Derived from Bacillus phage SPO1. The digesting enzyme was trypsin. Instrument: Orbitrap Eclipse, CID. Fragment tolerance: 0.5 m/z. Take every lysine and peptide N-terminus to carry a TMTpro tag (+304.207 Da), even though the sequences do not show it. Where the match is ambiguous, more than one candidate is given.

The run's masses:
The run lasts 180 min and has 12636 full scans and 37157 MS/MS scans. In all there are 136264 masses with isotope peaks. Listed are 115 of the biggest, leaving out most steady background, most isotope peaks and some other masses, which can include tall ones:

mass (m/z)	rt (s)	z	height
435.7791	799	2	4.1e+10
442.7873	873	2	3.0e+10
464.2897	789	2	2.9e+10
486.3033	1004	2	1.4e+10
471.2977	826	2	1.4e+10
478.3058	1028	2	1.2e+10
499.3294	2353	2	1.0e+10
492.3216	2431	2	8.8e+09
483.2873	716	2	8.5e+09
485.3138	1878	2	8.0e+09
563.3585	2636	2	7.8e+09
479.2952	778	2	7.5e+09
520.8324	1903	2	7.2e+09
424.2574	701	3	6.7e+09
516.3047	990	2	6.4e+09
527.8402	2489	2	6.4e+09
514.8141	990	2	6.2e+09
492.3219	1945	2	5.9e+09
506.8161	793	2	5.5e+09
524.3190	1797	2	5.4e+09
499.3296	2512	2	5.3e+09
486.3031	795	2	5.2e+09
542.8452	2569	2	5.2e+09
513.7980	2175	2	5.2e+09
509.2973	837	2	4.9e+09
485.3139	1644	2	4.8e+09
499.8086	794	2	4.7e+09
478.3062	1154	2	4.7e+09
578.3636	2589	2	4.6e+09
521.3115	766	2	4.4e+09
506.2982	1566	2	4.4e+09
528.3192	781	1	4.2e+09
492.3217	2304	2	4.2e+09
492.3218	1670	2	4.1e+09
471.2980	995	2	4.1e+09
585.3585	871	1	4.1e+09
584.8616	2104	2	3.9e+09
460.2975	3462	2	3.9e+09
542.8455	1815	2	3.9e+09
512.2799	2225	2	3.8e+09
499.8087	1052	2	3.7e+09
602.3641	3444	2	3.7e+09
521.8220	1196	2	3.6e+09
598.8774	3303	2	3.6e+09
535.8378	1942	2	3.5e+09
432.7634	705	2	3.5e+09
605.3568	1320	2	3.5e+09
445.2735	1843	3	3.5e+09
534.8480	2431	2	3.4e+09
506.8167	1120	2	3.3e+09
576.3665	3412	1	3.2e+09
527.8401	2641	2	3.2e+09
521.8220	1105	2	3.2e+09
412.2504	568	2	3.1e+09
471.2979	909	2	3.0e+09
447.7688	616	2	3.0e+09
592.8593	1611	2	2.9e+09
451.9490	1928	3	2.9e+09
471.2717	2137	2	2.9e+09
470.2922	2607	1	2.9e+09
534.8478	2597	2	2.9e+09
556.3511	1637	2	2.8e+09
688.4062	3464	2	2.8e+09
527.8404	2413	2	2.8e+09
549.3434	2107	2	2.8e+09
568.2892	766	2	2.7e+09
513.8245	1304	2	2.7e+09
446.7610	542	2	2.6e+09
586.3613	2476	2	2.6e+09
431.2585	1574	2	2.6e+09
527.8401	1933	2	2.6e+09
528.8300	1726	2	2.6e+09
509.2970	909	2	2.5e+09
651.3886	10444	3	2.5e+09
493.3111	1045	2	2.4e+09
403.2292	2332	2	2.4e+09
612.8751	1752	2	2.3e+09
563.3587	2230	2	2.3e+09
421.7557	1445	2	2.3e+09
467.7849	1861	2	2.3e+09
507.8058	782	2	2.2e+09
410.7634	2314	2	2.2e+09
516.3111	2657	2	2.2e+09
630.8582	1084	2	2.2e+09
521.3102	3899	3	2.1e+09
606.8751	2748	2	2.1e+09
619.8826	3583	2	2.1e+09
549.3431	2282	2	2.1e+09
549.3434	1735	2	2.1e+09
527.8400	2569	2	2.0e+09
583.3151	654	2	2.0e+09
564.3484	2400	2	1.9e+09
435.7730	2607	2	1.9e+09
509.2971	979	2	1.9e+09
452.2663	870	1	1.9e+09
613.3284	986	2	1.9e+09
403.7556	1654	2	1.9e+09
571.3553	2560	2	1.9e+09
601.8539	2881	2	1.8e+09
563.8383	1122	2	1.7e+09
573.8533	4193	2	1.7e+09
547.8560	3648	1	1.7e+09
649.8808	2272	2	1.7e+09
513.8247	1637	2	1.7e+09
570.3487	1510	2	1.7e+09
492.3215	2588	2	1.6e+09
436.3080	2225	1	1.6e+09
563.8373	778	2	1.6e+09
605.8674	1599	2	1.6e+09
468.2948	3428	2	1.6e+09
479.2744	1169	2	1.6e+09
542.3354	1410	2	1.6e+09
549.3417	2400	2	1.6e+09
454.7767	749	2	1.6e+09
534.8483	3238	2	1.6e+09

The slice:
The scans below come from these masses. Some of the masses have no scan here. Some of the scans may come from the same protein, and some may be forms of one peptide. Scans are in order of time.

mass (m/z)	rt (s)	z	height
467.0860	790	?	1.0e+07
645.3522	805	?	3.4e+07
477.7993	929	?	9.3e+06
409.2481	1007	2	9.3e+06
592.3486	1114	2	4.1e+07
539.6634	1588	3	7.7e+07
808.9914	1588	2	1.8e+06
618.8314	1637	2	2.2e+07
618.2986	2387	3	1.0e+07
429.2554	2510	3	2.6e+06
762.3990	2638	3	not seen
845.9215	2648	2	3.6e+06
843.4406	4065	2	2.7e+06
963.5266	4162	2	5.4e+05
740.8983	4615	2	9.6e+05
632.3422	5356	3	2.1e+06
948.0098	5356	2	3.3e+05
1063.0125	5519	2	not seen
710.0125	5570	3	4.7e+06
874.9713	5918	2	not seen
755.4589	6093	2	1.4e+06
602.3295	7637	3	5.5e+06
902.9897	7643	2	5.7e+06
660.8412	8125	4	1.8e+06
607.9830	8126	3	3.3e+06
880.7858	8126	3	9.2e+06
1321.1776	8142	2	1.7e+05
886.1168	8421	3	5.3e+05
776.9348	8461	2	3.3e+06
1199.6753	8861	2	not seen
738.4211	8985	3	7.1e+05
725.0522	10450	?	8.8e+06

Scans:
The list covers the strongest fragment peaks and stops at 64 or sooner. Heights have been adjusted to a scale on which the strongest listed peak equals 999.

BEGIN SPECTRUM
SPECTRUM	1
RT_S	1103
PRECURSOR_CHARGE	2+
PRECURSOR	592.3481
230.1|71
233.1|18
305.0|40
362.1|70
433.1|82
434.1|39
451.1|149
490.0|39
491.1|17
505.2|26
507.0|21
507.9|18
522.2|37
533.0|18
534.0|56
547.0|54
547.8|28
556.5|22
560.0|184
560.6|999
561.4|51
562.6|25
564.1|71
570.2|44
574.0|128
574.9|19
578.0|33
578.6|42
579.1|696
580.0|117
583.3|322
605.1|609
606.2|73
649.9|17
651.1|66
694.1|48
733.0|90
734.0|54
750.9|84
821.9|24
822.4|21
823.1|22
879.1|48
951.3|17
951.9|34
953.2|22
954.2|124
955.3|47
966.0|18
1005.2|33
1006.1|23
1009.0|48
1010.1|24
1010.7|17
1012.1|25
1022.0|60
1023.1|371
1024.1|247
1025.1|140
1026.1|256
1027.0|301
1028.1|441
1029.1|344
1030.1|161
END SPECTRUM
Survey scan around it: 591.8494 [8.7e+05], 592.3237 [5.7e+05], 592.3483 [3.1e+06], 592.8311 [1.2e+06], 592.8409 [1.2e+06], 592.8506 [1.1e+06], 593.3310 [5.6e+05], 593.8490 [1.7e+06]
Possible identities:
1. GAGDGAK	75%
Marked peaks: 579.1 -> y3, 605.1 -> b4, 583.3 -> prec-18^2+, 451.1 -> y1, 580.0 -> y3 iso1, 433.1 -> b2, 606.2 -> b4 iso1, 362.1 -> b1, 694.1 -> y4, 490.0 -> b3, 522.2 -> y2, 505.2 -> y2-17, 491.1 -> b3 iso1

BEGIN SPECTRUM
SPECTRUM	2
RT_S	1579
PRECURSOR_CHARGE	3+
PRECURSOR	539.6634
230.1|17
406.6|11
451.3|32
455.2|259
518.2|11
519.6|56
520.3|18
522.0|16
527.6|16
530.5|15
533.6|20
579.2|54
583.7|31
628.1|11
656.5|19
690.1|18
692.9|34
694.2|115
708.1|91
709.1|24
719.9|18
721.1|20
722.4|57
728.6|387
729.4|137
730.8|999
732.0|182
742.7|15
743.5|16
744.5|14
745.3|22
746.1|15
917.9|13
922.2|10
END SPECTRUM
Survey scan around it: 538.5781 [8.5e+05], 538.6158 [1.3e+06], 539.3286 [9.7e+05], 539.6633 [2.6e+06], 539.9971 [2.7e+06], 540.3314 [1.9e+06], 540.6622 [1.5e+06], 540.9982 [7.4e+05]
Possible identities:
1. GKDEGAK	99%
Marked peaks: 455.2 -> b3^2+, 708.1 -> y4, 519.6 -> b4^2+, 579.2 -> y3, 451.3 -> y1, 583.7 -> b6^2+, 709.1 -> y4 iso1

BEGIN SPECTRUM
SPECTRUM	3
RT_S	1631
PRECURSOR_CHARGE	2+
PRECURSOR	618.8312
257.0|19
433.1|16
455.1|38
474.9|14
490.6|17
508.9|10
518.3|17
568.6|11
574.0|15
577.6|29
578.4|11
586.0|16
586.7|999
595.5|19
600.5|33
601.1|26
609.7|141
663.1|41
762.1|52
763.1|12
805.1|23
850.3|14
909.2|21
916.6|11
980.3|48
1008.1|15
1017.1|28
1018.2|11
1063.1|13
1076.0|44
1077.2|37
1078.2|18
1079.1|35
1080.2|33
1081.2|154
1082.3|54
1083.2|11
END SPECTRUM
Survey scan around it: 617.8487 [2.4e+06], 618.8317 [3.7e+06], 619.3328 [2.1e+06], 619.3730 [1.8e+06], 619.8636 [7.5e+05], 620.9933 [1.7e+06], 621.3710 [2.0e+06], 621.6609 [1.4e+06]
Possible identities:
1. GTTVVM[Oxidation]ATH	98%
Marked peaks: 1081.2 -> b8, 609.7 -> prec-18^2+, 1082.3 -> b8 iso1, 762.1 -> b5, 980.3 -> b7, 663.1 -> b4, 909.2 -> b6, 763.1 -> b5 iso1

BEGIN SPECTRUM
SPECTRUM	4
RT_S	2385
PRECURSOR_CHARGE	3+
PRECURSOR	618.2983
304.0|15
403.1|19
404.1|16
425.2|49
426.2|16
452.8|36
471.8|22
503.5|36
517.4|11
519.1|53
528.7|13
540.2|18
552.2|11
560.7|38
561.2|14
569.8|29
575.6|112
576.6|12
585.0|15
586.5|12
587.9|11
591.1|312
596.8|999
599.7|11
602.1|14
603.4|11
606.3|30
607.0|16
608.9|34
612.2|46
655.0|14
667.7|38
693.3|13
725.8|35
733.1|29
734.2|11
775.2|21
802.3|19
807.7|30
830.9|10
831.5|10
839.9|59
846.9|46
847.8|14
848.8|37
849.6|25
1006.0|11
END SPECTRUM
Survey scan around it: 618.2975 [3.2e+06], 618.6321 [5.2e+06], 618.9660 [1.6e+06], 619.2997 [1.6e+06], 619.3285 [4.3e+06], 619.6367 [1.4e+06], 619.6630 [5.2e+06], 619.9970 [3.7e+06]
Possible identities:
1. VDTLNGM[Oxidation]M[Oxidation]DHVER	99%
Marked peaks: 591.1 -> b8-18^2+, 839.9 -> b12^2+, 519.1 -> b2, 612.2 -> prec-18^3+, 667.7 -> y11^2+, 560.7 -> y9^2+, 503.5 -> y8^2+, 452.8 -> b6^2+, 775.2 -> b11^2+, 802.3 -> y6

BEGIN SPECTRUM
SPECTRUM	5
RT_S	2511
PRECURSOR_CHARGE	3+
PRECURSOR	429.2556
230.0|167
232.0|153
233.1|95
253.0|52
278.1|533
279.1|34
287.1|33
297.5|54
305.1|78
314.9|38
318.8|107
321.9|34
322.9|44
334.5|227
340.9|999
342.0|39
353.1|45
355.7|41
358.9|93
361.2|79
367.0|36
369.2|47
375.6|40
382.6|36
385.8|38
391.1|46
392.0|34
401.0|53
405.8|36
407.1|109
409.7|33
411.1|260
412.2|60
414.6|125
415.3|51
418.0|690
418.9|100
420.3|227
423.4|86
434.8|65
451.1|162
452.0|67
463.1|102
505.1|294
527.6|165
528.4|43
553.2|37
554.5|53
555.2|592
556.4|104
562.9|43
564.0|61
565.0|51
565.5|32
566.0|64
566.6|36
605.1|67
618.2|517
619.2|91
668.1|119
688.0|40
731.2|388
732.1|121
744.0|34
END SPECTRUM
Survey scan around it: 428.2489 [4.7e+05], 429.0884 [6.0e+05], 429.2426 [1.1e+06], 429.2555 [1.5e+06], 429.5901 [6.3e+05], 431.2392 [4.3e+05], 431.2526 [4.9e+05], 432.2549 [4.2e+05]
Possible identities:
1. SIIIHGEGR	99%
Marked peaks: 418.0 -> y4, 555.2 -> y5, 278.1 -> y5^2+, 618.2 -> b3, 731.2 -> b4, 505.1 -> b2, 334.5 -> y6^2+, 527.6 -> b7^2+, 232.0 -> y2, 732.1 -> b4 iso1, 668.1 -> y6, 463.1 -> b6^2+, 418.9 -> y4 iso1, 619.2 -> b3 iso1, 423.4 -> prec-18^3+, 391.1 -> y7^2+

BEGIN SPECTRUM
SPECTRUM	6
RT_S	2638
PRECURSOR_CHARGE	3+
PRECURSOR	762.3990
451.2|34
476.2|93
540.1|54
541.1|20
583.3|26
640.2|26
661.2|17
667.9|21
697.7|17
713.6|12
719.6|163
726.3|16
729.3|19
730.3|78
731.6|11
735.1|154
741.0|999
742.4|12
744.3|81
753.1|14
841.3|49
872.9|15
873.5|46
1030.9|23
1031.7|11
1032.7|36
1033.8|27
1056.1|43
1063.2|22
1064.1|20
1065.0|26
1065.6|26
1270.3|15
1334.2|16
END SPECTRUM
Possible identities:
1. KVDTLNGM[Oxidation]M[Oxidation]DHVER	90%
Marked peaks: 476.2 -> b3^2+, 540.1 -> y4, 873.5 -> b10^2+, 1056.1 -> b13^2+, 583.3 -> b5^2+, 667.9 -> y11^2+, 541.1 -> y4 iso1

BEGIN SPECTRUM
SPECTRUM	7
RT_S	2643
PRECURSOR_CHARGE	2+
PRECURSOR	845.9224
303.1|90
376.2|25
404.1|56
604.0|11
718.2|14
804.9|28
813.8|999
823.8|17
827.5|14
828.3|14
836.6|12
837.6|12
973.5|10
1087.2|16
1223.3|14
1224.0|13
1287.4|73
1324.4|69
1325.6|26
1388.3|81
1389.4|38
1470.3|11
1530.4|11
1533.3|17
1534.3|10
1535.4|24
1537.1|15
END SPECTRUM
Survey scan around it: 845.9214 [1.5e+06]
Possible identities:
1. VTVNGSTYM[Oxidation]DQR	90%
Marked peaks: 303.1 -> y2, 1388.3 -> b10, 1287.4 -> y11, 404.1 -> b1, 1389.4 -> b10 iso1, 376.2 -> a1, 718.2 -> b4

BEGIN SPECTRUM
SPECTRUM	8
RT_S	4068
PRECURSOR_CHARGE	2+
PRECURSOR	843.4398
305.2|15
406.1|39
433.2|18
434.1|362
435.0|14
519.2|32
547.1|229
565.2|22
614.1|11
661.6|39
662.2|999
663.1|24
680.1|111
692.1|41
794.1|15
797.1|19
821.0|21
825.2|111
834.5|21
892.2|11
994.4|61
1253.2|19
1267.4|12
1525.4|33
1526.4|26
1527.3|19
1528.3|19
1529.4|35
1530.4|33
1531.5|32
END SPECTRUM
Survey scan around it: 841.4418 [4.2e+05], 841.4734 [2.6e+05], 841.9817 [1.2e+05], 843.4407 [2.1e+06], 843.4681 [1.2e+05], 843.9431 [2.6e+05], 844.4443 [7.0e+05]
Possible identities:
1. NTGDTVFTGTVNR	90%
Marked peaks: 547.1 -> y10-17^2+, 994.4 -> y9, 834.5 -> prec-18^2+

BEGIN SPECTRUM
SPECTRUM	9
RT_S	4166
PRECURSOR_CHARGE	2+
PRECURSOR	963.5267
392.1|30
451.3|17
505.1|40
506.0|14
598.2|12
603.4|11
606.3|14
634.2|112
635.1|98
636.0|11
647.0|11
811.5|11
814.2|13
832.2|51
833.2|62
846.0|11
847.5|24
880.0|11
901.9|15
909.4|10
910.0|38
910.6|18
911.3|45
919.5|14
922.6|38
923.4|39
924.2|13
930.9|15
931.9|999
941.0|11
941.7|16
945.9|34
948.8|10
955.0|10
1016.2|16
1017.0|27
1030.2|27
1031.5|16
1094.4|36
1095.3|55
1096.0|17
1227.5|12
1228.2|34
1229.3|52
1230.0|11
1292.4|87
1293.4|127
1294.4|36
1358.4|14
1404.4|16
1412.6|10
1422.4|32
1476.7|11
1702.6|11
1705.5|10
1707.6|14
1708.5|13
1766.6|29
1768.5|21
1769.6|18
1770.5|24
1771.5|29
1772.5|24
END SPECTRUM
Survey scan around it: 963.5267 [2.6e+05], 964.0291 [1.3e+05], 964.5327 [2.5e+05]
Possible identities:
1. SIEPTPSPNTM[Oxidation]K	99%
Marked peaks: 634.2 -> b3, 1292.4 -> y9, 1095.3 -> b8-18, 832.2 -> b5, 911.3 -> b6-18, 505.1 -> b2, 1094.4 -> y7, 392.1 -> b1, 506.0 -> b2 iso1

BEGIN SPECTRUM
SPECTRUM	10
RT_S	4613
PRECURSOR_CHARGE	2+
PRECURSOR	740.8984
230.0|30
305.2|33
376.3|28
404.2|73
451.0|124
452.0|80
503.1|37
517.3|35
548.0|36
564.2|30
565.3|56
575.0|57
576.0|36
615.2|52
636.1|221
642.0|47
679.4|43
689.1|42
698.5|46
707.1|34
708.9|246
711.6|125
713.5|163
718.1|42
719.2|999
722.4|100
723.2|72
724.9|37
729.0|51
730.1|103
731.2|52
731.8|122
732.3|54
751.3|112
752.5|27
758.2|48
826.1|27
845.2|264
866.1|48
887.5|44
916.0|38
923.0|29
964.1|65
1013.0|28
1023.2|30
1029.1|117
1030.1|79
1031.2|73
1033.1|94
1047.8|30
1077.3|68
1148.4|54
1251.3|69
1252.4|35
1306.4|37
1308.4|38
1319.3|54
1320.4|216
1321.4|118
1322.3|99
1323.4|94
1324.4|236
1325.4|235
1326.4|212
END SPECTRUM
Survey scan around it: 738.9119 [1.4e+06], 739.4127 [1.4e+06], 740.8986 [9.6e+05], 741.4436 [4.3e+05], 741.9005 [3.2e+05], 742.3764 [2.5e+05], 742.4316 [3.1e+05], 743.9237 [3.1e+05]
Possible identities:
1. FYDDANK	98%
Marked peaks: 845.2 -> b4, 636.1 -> y3, 451.0 -> y1, 731.8 -> prec-18^2+, 1029.1 -> y6, 751.3 -> y4, 730.1 -> b3, 452.0 -> b1, 565.3 -> y2, 731.2 -> b3 iso1, 615.2 -> b2

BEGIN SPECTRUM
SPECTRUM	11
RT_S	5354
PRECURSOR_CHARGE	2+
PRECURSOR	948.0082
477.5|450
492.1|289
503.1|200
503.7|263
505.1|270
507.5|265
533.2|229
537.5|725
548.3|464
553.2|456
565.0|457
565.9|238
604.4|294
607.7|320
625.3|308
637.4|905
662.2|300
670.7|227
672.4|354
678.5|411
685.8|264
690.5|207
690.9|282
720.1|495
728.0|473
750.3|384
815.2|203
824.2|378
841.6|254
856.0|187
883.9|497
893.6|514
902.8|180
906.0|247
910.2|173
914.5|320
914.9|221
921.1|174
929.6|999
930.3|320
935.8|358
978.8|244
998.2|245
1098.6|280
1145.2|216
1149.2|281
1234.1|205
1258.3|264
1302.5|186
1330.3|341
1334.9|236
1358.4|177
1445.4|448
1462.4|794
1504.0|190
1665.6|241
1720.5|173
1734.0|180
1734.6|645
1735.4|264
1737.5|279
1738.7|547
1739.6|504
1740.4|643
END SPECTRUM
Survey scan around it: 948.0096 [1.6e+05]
Possible identities:
1. QGFISDSQYNK	85%
Marked peaks: 1462.4 -> y10, 728.0 -> y3, 565.0 -> y2, 750.3 -> b4, 1330.3 -> b9, 1149.2 -> b8-18, 1258.3 -> y8, 1145.2 -> y7

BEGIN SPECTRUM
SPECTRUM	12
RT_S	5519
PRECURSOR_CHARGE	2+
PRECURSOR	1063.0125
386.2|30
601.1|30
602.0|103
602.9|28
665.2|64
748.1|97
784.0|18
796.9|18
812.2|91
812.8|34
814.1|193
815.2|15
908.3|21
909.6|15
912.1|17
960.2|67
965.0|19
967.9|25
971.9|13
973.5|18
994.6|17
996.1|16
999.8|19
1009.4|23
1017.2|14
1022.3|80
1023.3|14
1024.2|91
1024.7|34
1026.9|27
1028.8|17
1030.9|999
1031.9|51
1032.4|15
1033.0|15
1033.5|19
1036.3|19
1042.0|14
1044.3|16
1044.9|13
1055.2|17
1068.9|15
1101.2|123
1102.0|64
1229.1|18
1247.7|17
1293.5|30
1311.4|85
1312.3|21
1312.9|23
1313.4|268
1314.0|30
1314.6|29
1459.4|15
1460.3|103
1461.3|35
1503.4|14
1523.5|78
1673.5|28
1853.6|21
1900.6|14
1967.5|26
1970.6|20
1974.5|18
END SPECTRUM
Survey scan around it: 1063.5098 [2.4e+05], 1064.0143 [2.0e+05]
Possible identities:
1. M[Oxidation]NVFPDTSVPDSENPR	99%
Marked peaks: 1313.4 -> y12, 814.1 -> y7, 1101.2 -> y10, 602.0 -> y5, 1460.3 -> y13, 812.2 -> b4, 1024.2 -> b6, 1311.4 -> b9, 1523.5 -> b11, 1102.0 -> y10 iso1, 665.2 -> b3, 1461.3 -> y13 iso1, 1293.5 -> b9-18, 386.2 -> y3, 1673.5 -> y15, 602.9 -> y5 iso1, 1853.6 -> b14, 1312.3 -> b9 iso1, 815.2 -> y7 iso1

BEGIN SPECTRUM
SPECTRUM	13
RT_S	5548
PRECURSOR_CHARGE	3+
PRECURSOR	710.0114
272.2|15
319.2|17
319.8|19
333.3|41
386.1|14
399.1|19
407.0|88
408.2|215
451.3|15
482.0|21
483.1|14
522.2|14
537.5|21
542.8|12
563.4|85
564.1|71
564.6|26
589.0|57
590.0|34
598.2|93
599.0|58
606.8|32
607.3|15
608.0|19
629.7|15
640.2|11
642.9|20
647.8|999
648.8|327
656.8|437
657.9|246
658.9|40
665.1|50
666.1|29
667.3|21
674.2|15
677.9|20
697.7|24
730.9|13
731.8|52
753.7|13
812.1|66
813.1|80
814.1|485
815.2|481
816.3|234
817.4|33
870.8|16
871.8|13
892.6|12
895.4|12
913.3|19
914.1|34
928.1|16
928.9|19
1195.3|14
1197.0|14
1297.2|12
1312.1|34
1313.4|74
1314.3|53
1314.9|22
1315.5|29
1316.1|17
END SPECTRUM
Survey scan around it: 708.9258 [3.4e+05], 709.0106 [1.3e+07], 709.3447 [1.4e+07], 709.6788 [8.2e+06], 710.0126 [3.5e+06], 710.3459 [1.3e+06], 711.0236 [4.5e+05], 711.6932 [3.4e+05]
Possible identities:
1. M[Oxidation]NVFPDTSVPDSENPR with an M+3 precursor	35%
Marked peaks: 814.1 -> y7, 656.8 -> b9^2+ or y12^2+, 408.2 -> y7^2+, 598.2 -> b8-18^2+ or b8-17^2+, 563.4 -> b7^2+, 1313.4 -> y12, 812.1 -> b4, 1314.3 -> y12 iso1, 665.1 -> b3, 606.8 -> b8^2+

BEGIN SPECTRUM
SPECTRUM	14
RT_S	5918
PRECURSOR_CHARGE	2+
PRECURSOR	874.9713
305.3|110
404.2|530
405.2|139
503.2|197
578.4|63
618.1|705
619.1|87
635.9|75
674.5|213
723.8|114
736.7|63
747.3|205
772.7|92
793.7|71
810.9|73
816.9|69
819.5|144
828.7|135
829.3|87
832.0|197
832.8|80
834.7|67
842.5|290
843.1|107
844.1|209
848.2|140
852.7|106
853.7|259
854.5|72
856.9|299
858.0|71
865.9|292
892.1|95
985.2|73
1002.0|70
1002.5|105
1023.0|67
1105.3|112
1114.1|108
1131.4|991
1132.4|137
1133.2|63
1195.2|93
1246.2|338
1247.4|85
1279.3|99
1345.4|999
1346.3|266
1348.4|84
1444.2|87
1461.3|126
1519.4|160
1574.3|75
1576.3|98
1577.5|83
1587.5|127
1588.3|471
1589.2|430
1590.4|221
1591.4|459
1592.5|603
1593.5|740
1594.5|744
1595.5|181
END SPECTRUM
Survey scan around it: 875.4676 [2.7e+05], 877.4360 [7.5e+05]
Possible identities:
1. VVDEETQNELLR	99%
Marked peaks: 1345.4 -> y11, 1131.4 -> y9, 618.1 -> b3, 404.2 -> b1, 865.9 -> prec-18^2+, 1346.3 -> y11 iso1, 747.3 -> b4, 503.2 -> b2, 405.2 -> b1 iso1, 1132.4 -> y9 iso1, 1002.5 -> y8, 619.1 -> b3 iso1, 1348.4 -> b9

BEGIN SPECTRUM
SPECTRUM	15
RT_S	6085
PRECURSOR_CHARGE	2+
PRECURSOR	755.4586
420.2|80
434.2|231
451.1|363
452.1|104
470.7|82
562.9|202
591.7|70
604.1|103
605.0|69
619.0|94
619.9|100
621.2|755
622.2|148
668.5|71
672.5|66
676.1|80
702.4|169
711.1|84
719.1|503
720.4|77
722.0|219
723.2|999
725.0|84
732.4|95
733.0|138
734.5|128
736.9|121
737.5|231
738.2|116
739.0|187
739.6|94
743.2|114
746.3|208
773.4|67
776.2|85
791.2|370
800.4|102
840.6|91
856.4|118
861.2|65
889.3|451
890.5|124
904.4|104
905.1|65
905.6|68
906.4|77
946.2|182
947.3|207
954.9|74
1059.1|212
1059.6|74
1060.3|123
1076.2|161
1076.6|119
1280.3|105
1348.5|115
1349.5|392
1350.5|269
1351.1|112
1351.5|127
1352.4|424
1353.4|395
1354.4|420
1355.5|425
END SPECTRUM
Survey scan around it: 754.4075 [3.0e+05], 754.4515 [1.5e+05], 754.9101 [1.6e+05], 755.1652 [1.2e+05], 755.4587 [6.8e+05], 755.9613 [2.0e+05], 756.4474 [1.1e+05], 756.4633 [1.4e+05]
Possible identities:
1. EEGVGIGIK	99%
Marked peaks: 621.2 -> y3, 719.1 -> b4, 889.3 -> b6, 791.2 -> y5, 451.1 -> y1, 434.2 -> b1 or y1-17, 746.3 -> prec-18^2+, 947.3 -> y7, 562.9 -> b2, 946.2 -> b7, 1076.2 -> y8, 622.2 -> y3 iso1, 452.1 -> y1 iso1, 604.1 -> y3-17, 619.9 -> b3, 776.2 -> b5, 861.2 -> a6

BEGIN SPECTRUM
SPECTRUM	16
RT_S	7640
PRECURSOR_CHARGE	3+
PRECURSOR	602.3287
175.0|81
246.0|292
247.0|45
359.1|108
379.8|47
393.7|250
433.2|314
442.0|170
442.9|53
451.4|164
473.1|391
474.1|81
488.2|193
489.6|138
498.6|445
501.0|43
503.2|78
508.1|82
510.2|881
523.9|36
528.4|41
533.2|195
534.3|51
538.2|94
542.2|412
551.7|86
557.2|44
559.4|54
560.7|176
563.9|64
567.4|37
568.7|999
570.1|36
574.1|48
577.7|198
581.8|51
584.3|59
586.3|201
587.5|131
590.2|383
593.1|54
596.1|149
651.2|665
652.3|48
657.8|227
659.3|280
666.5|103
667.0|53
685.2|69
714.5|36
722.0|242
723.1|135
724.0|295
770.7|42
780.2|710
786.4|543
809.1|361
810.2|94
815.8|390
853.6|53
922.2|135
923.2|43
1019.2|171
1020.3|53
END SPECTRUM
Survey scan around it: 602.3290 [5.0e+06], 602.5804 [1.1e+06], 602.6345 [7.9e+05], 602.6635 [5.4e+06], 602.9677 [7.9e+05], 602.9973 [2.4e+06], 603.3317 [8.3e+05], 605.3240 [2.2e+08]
Possible identities:
1. PAPDTPLSAYELAR	99%
Marked peaks: 568.7 -> b9-18^2+, 510.2 -> y9^2+, 780.2 -> b12^2+, 651.2 -> y5, 786.4 -> b5, 498.6 -> b7^2+, 542.2 -> a3 or b8^2+, 473.1 -> b2, 815.8 -> b13^2+, 809.1 -> y7, 724.0 -> b11^2+, 246.0 -> y2, 659.3 -> b10^2+, 393.7 -> b5^2+, 722.0 -> y6, 657.8 -> y12-18^2+, 577.7 -> b9^2+, 533.2 -> b8-18^2+, 488.2 -> y4, 560.7 -> y10^2+, 1019.2 -> y9, 489.6 -> b7-18^2+, 723.1 -> y6 iso1, 922.2 -> y8, 359.1 -> y3, 810.2 -> y7 iso1, 551.7 -> y10-18^2+, 474.1 -> b2 iso1, 175.0 -> y1, 685.2 -> b4, 1020.3 -> y9 iso1, 652.3 -> y5 iso1, 923.2 -> y8 iso1, 570.1 -> b3

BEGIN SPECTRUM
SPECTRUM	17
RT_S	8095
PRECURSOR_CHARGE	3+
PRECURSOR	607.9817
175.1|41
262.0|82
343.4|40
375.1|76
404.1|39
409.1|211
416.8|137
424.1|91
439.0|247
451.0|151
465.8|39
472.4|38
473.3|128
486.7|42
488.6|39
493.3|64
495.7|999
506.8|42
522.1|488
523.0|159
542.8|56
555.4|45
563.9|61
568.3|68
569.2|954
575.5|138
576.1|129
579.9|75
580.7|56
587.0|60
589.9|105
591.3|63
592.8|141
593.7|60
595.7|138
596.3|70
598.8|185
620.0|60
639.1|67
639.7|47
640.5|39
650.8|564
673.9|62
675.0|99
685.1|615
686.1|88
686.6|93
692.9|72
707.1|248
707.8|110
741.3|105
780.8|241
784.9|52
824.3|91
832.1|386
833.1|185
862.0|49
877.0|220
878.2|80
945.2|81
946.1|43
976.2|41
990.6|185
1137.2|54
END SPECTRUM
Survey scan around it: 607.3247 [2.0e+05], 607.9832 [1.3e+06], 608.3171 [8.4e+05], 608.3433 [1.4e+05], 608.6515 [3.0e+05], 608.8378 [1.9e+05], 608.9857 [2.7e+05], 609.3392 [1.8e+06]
Possible identities:
1. VSEEQLFYLM[Oxidation]SR	99%
Marked peaks: 495.7 -> b6^2+, 569.2 -> b7^2+, 685.1 -> y5, 650.8 -> b8^2+, 522.1 -> y4, 832.1 -> y6, 707.1 -> b9^2+, 780.8 -> b10^2+, 877.0 -> b5, 409.1 -> y3, 833.1 -> y6 iso1, 990.6 -> b6, 523.0 -> y4 iso1, 592.8 -> y9-18^2+, 416.8 -> y6^2+, 473.3 -> y7^2+, 824.3 -> b11^2+, 686.1 -> y5 iso1, 262.0 -> y2, 945.2 -> y7, 878.2 -> b5 iso1, 620.0 -> b3, 1137.2 -> b7, 946.1 -> y7 iso1, 486.7 -> b6-18^2+, 175.1 -> y1, 404.1 -> b1

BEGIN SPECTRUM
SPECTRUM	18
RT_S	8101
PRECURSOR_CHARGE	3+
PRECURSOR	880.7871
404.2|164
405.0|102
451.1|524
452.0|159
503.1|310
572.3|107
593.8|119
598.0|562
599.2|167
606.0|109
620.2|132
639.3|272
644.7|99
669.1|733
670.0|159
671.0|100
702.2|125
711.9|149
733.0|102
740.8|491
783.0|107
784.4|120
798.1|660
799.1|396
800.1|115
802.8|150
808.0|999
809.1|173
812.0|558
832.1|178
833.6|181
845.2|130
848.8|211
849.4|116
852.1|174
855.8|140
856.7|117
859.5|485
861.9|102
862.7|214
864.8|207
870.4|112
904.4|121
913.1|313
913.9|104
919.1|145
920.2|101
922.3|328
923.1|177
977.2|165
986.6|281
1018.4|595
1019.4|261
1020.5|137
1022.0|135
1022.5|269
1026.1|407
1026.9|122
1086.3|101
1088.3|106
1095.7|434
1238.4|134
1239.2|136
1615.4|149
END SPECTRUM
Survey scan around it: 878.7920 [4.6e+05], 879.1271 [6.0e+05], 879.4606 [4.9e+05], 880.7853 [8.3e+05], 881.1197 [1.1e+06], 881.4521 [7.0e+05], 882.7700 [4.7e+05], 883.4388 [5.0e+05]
Possible identities:
1. VVSNQSVGYDNFDIEAM[Oxidation]K	99%
Marked peaks: 808.0 -> b12^2+, 669.1 -> y3, 798.1 -> y4, 1018.4 -> b7, 598.0 -> y2, 812.0 -> y11^2+, 451.1 -> y1, 1095.7 -> b17^2+, 1026.1 -> y6 or y15^2+, 799.1 -> y4 iso1, 922.3 -> b14^2+, 503.1 -> b2, 986.6 -> b15^2+, 1019.4 -> b7 iso1, 832.1 -> b5, 599.2 -> y2 iso1, 977.2 -> b15-18^2+, 404.2 -> b1, 452.0 -> y1 iso1, 670.0 -> y3 iso1, 802.8 -> y11-18^2+, 919.1 -> b6, 1022.0 -> b16^2+, 1238.4 -> b9, 783.0 -> y10^2+, 920.2 -> b6 iso1, 1086.3 -> b17-18^2+

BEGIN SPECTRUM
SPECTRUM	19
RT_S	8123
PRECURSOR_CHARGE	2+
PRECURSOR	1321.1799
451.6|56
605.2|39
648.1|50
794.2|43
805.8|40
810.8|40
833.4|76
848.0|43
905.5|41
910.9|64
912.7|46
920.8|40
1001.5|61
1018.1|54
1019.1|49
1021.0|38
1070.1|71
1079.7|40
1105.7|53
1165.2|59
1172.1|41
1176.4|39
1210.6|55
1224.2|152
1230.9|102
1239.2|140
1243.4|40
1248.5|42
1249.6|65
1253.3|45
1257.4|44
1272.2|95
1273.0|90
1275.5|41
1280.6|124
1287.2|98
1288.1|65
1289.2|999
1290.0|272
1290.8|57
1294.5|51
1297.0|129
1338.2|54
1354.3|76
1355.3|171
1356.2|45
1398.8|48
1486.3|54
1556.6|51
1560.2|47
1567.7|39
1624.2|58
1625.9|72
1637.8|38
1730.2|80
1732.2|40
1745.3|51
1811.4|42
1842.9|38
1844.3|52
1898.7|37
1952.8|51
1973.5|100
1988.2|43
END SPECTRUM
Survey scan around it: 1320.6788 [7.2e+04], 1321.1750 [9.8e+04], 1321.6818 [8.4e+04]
Possible identities:
1. VVSNQSVGYDNFDIEAM[Oxidation]K with an M+1 precursor	35%
Marked peaks: 1730.2 -> b13, 451.6 -> y1

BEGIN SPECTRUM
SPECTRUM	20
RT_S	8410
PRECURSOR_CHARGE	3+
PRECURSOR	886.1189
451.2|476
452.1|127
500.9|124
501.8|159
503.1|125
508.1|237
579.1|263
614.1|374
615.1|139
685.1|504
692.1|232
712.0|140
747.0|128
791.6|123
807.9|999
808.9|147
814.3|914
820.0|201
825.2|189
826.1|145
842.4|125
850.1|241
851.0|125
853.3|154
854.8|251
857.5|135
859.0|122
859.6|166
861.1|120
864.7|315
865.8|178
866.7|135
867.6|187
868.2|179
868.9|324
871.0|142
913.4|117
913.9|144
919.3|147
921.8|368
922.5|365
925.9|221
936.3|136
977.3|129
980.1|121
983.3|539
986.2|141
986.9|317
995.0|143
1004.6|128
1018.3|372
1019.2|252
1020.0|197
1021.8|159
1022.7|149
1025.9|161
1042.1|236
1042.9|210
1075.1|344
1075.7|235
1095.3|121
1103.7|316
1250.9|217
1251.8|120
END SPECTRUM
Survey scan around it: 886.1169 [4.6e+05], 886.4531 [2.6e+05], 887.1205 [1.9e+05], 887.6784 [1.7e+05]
Compared with scan 18, the neutral mass is about 16.00 Da heavier. The peaks in common include that scan's b2, b6, b7, b12^2+, b15^2+, b16^2+ and y1. Shifted by that mass, divided by the ion's charge: scan 18's b17^2+ to 1103.7, y2 to 614.1, y3 to 685.1, y4 to 814.3, y11^2+ to 820.0.
Possible identities:
1. VVSNQSVGYDNFDIEAM[Dioxidation]K	90%
Marked peaks: 807.9 -> b12^2+, 814.3 -> y4, 685.1 -> y3, 451.2 -> y1, 614.1 -> y2, 1018.3 -> b7, 921.8 -> b14^2+, 1075.1 -> b8, 986.9 -> b15^2+, 1103.7 -> b17^2+, 1019.2 -> b7 iso1, 820.0 -> y11^2+, 1021.8 -> b16^2+, 919.3 -> b6, 615.1 -> y2 iso1, 977.3 -> b15-18^2+ or y14^2+, 452.1 -> y1 iso1, 503.1 -> b2, 791.6 -> y10^2+

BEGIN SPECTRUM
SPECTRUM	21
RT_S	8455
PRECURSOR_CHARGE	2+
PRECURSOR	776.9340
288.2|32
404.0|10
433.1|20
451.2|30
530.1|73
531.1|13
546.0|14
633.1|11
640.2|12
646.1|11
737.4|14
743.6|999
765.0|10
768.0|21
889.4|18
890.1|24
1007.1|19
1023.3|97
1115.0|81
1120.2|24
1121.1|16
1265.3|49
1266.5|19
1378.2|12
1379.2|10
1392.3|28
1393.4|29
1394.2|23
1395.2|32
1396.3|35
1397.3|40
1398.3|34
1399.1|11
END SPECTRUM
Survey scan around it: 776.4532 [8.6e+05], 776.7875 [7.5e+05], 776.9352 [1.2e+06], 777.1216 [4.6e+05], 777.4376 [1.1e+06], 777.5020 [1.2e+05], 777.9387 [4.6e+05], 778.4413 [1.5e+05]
Possible identities:
1. QLSFQDIEIR	99%
Marked peaks: 1023.3 -> b6, 530.1 -> y4, 1265.3 -> b8, 288.2 -> y2, 1120.2 -> y9, 768.0 -> prec-18^2+, 433.1 -> b1, 1266.5 -> b8 iso1, 1121.1 -> y9 iso1, 531.1 -> y4 iso1

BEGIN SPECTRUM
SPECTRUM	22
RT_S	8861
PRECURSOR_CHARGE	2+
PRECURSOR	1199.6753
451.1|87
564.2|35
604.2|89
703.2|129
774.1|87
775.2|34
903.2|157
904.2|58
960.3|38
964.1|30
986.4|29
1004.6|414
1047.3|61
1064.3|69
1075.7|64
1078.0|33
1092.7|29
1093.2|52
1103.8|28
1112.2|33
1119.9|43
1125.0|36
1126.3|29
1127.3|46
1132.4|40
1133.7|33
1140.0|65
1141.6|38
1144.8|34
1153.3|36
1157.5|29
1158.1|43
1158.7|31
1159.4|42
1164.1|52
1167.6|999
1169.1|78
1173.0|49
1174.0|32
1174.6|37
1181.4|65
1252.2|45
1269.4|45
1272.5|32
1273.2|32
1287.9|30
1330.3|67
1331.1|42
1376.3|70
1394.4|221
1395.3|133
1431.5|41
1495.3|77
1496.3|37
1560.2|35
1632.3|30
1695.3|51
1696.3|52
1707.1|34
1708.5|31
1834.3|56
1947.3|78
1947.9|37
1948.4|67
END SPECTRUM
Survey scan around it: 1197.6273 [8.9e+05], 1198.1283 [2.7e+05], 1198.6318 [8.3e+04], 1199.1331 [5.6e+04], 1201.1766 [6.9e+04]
Possible identities: unidentified

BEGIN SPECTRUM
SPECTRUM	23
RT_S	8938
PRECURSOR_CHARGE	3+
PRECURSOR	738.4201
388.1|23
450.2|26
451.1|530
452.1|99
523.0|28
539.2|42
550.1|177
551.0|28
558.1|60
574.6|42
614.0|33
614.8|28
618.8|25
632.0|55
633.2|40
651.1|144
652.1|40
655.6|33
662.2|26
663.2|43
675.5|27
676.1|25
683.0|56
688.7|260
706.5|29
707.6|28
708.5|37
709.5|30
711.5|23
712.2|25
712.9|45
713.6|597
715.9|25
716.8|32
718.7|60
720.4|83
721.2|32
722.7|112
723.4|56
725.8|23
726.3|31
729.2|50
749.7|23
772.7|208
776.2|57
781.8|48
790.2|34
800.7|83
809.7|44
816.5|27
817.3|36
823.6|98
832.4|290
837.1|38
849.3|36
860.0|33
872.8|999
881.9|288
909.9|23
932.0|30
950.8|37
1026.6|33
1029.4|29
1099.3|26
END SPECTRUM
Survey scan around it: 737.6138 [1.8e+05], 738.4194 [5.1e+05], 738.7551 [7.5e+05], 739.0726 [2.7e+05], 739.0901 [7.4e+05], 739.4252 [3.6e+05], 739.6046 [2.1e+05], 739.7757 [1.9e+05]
Possible identities:
1. VSESAGEIADISVTVK	90%
Marked peaks: 872.8 -> b15-18^2+, 451.1 -> y1, 832.4 -> b14^2+, 881.9 -> b15^2+, 688.7 -> b11^2+, 772.7 -> b13-18^2+, 550.1 -> y2, 651.1 -> y3, 452.1 -> y1 iso1, 823.6 -> b14-18^2+, 652.1 -> y3 iso1, 551.0 -> y2 iso1

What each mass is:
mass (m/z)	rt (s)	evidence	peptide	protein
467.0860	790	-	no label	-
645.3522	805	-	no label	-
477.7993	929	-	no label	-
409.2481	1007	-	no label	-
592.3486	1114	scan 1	GAGDGAK (uncertain)	-
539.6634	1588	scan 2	GKDEGAK	-
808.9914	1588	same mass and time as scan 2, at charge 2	GKDEGAK	-
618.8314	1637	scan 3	GTTVVM[Oxidation]ATH	-
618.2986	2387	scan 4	VDTLNGM[Oxidation]M[Oxidation]DHVER	Gp34.11 (B6V2T3)
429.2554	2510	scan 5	SIIIHGEGR	-
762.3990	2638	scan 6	KVDTLNGM[Oxidation]M[Oxidation]DHVER	Gp34.11 (B6V2T3)
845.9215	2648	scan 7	VTVNGSTYM[Oxidation]DQR	-
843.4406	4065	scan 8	NTGDTVFTGTVNR	-
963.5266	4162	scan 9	SIEPTPSPNTM[Oxidation]K	-
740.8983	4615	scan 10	FYDDANK	-
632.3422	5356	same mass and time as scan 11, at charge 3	QGFISDSQYNK	-
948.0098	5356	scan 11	QGFISDSQYNK	-
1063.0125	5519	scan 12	M[Oxidation]NVFPDTSVPDSENPR	Gp34.11 (B6V2T3)
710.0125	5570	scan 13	M[Oxidation]NVFPDTSVPDSENPR with an M+3 precursor (only a guess)	Gp34.11 (B6V2T3), if the peptide is right
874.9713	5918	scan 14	VVDEETQNELLR	-
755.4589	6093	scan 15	EEGVGIGIK	-
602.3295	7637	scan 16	PAPDTPLSAYELAR	-
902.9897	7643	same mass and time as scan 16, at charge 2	PAPDTPLSAYELAR	-
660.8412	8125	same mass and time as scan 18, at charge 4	VVSNQSVGYDNFDIEAM[Oxidation]K	-
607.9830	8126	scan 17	VSEEQLFYLM[Oxidation]SR	-
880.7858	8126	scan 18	VVSNQSVGYDNFDIEAM[Oxidation]K	-
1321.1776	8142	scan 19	VVSNQSVGYDNFDIEAM[Oxidation]K with an M+1 precursor (only a guess)	-
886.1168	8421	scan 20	VVSNQSVGYDNFDIEAM[Dioxidation]K	-
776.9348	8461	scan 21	QLSFQDIEIR	-
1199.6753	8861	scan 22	no label	-
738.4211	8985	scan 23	VSESAGEIADISVTVK	-
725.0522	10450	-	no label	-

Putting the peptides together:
- Scans 4, 6 and 12: 3 peptides of Gp34.11 (34.11, B6V2T3). These scans cover residues 25-38 and 69-84 of its 125 residues. Scan 13 may belong here too.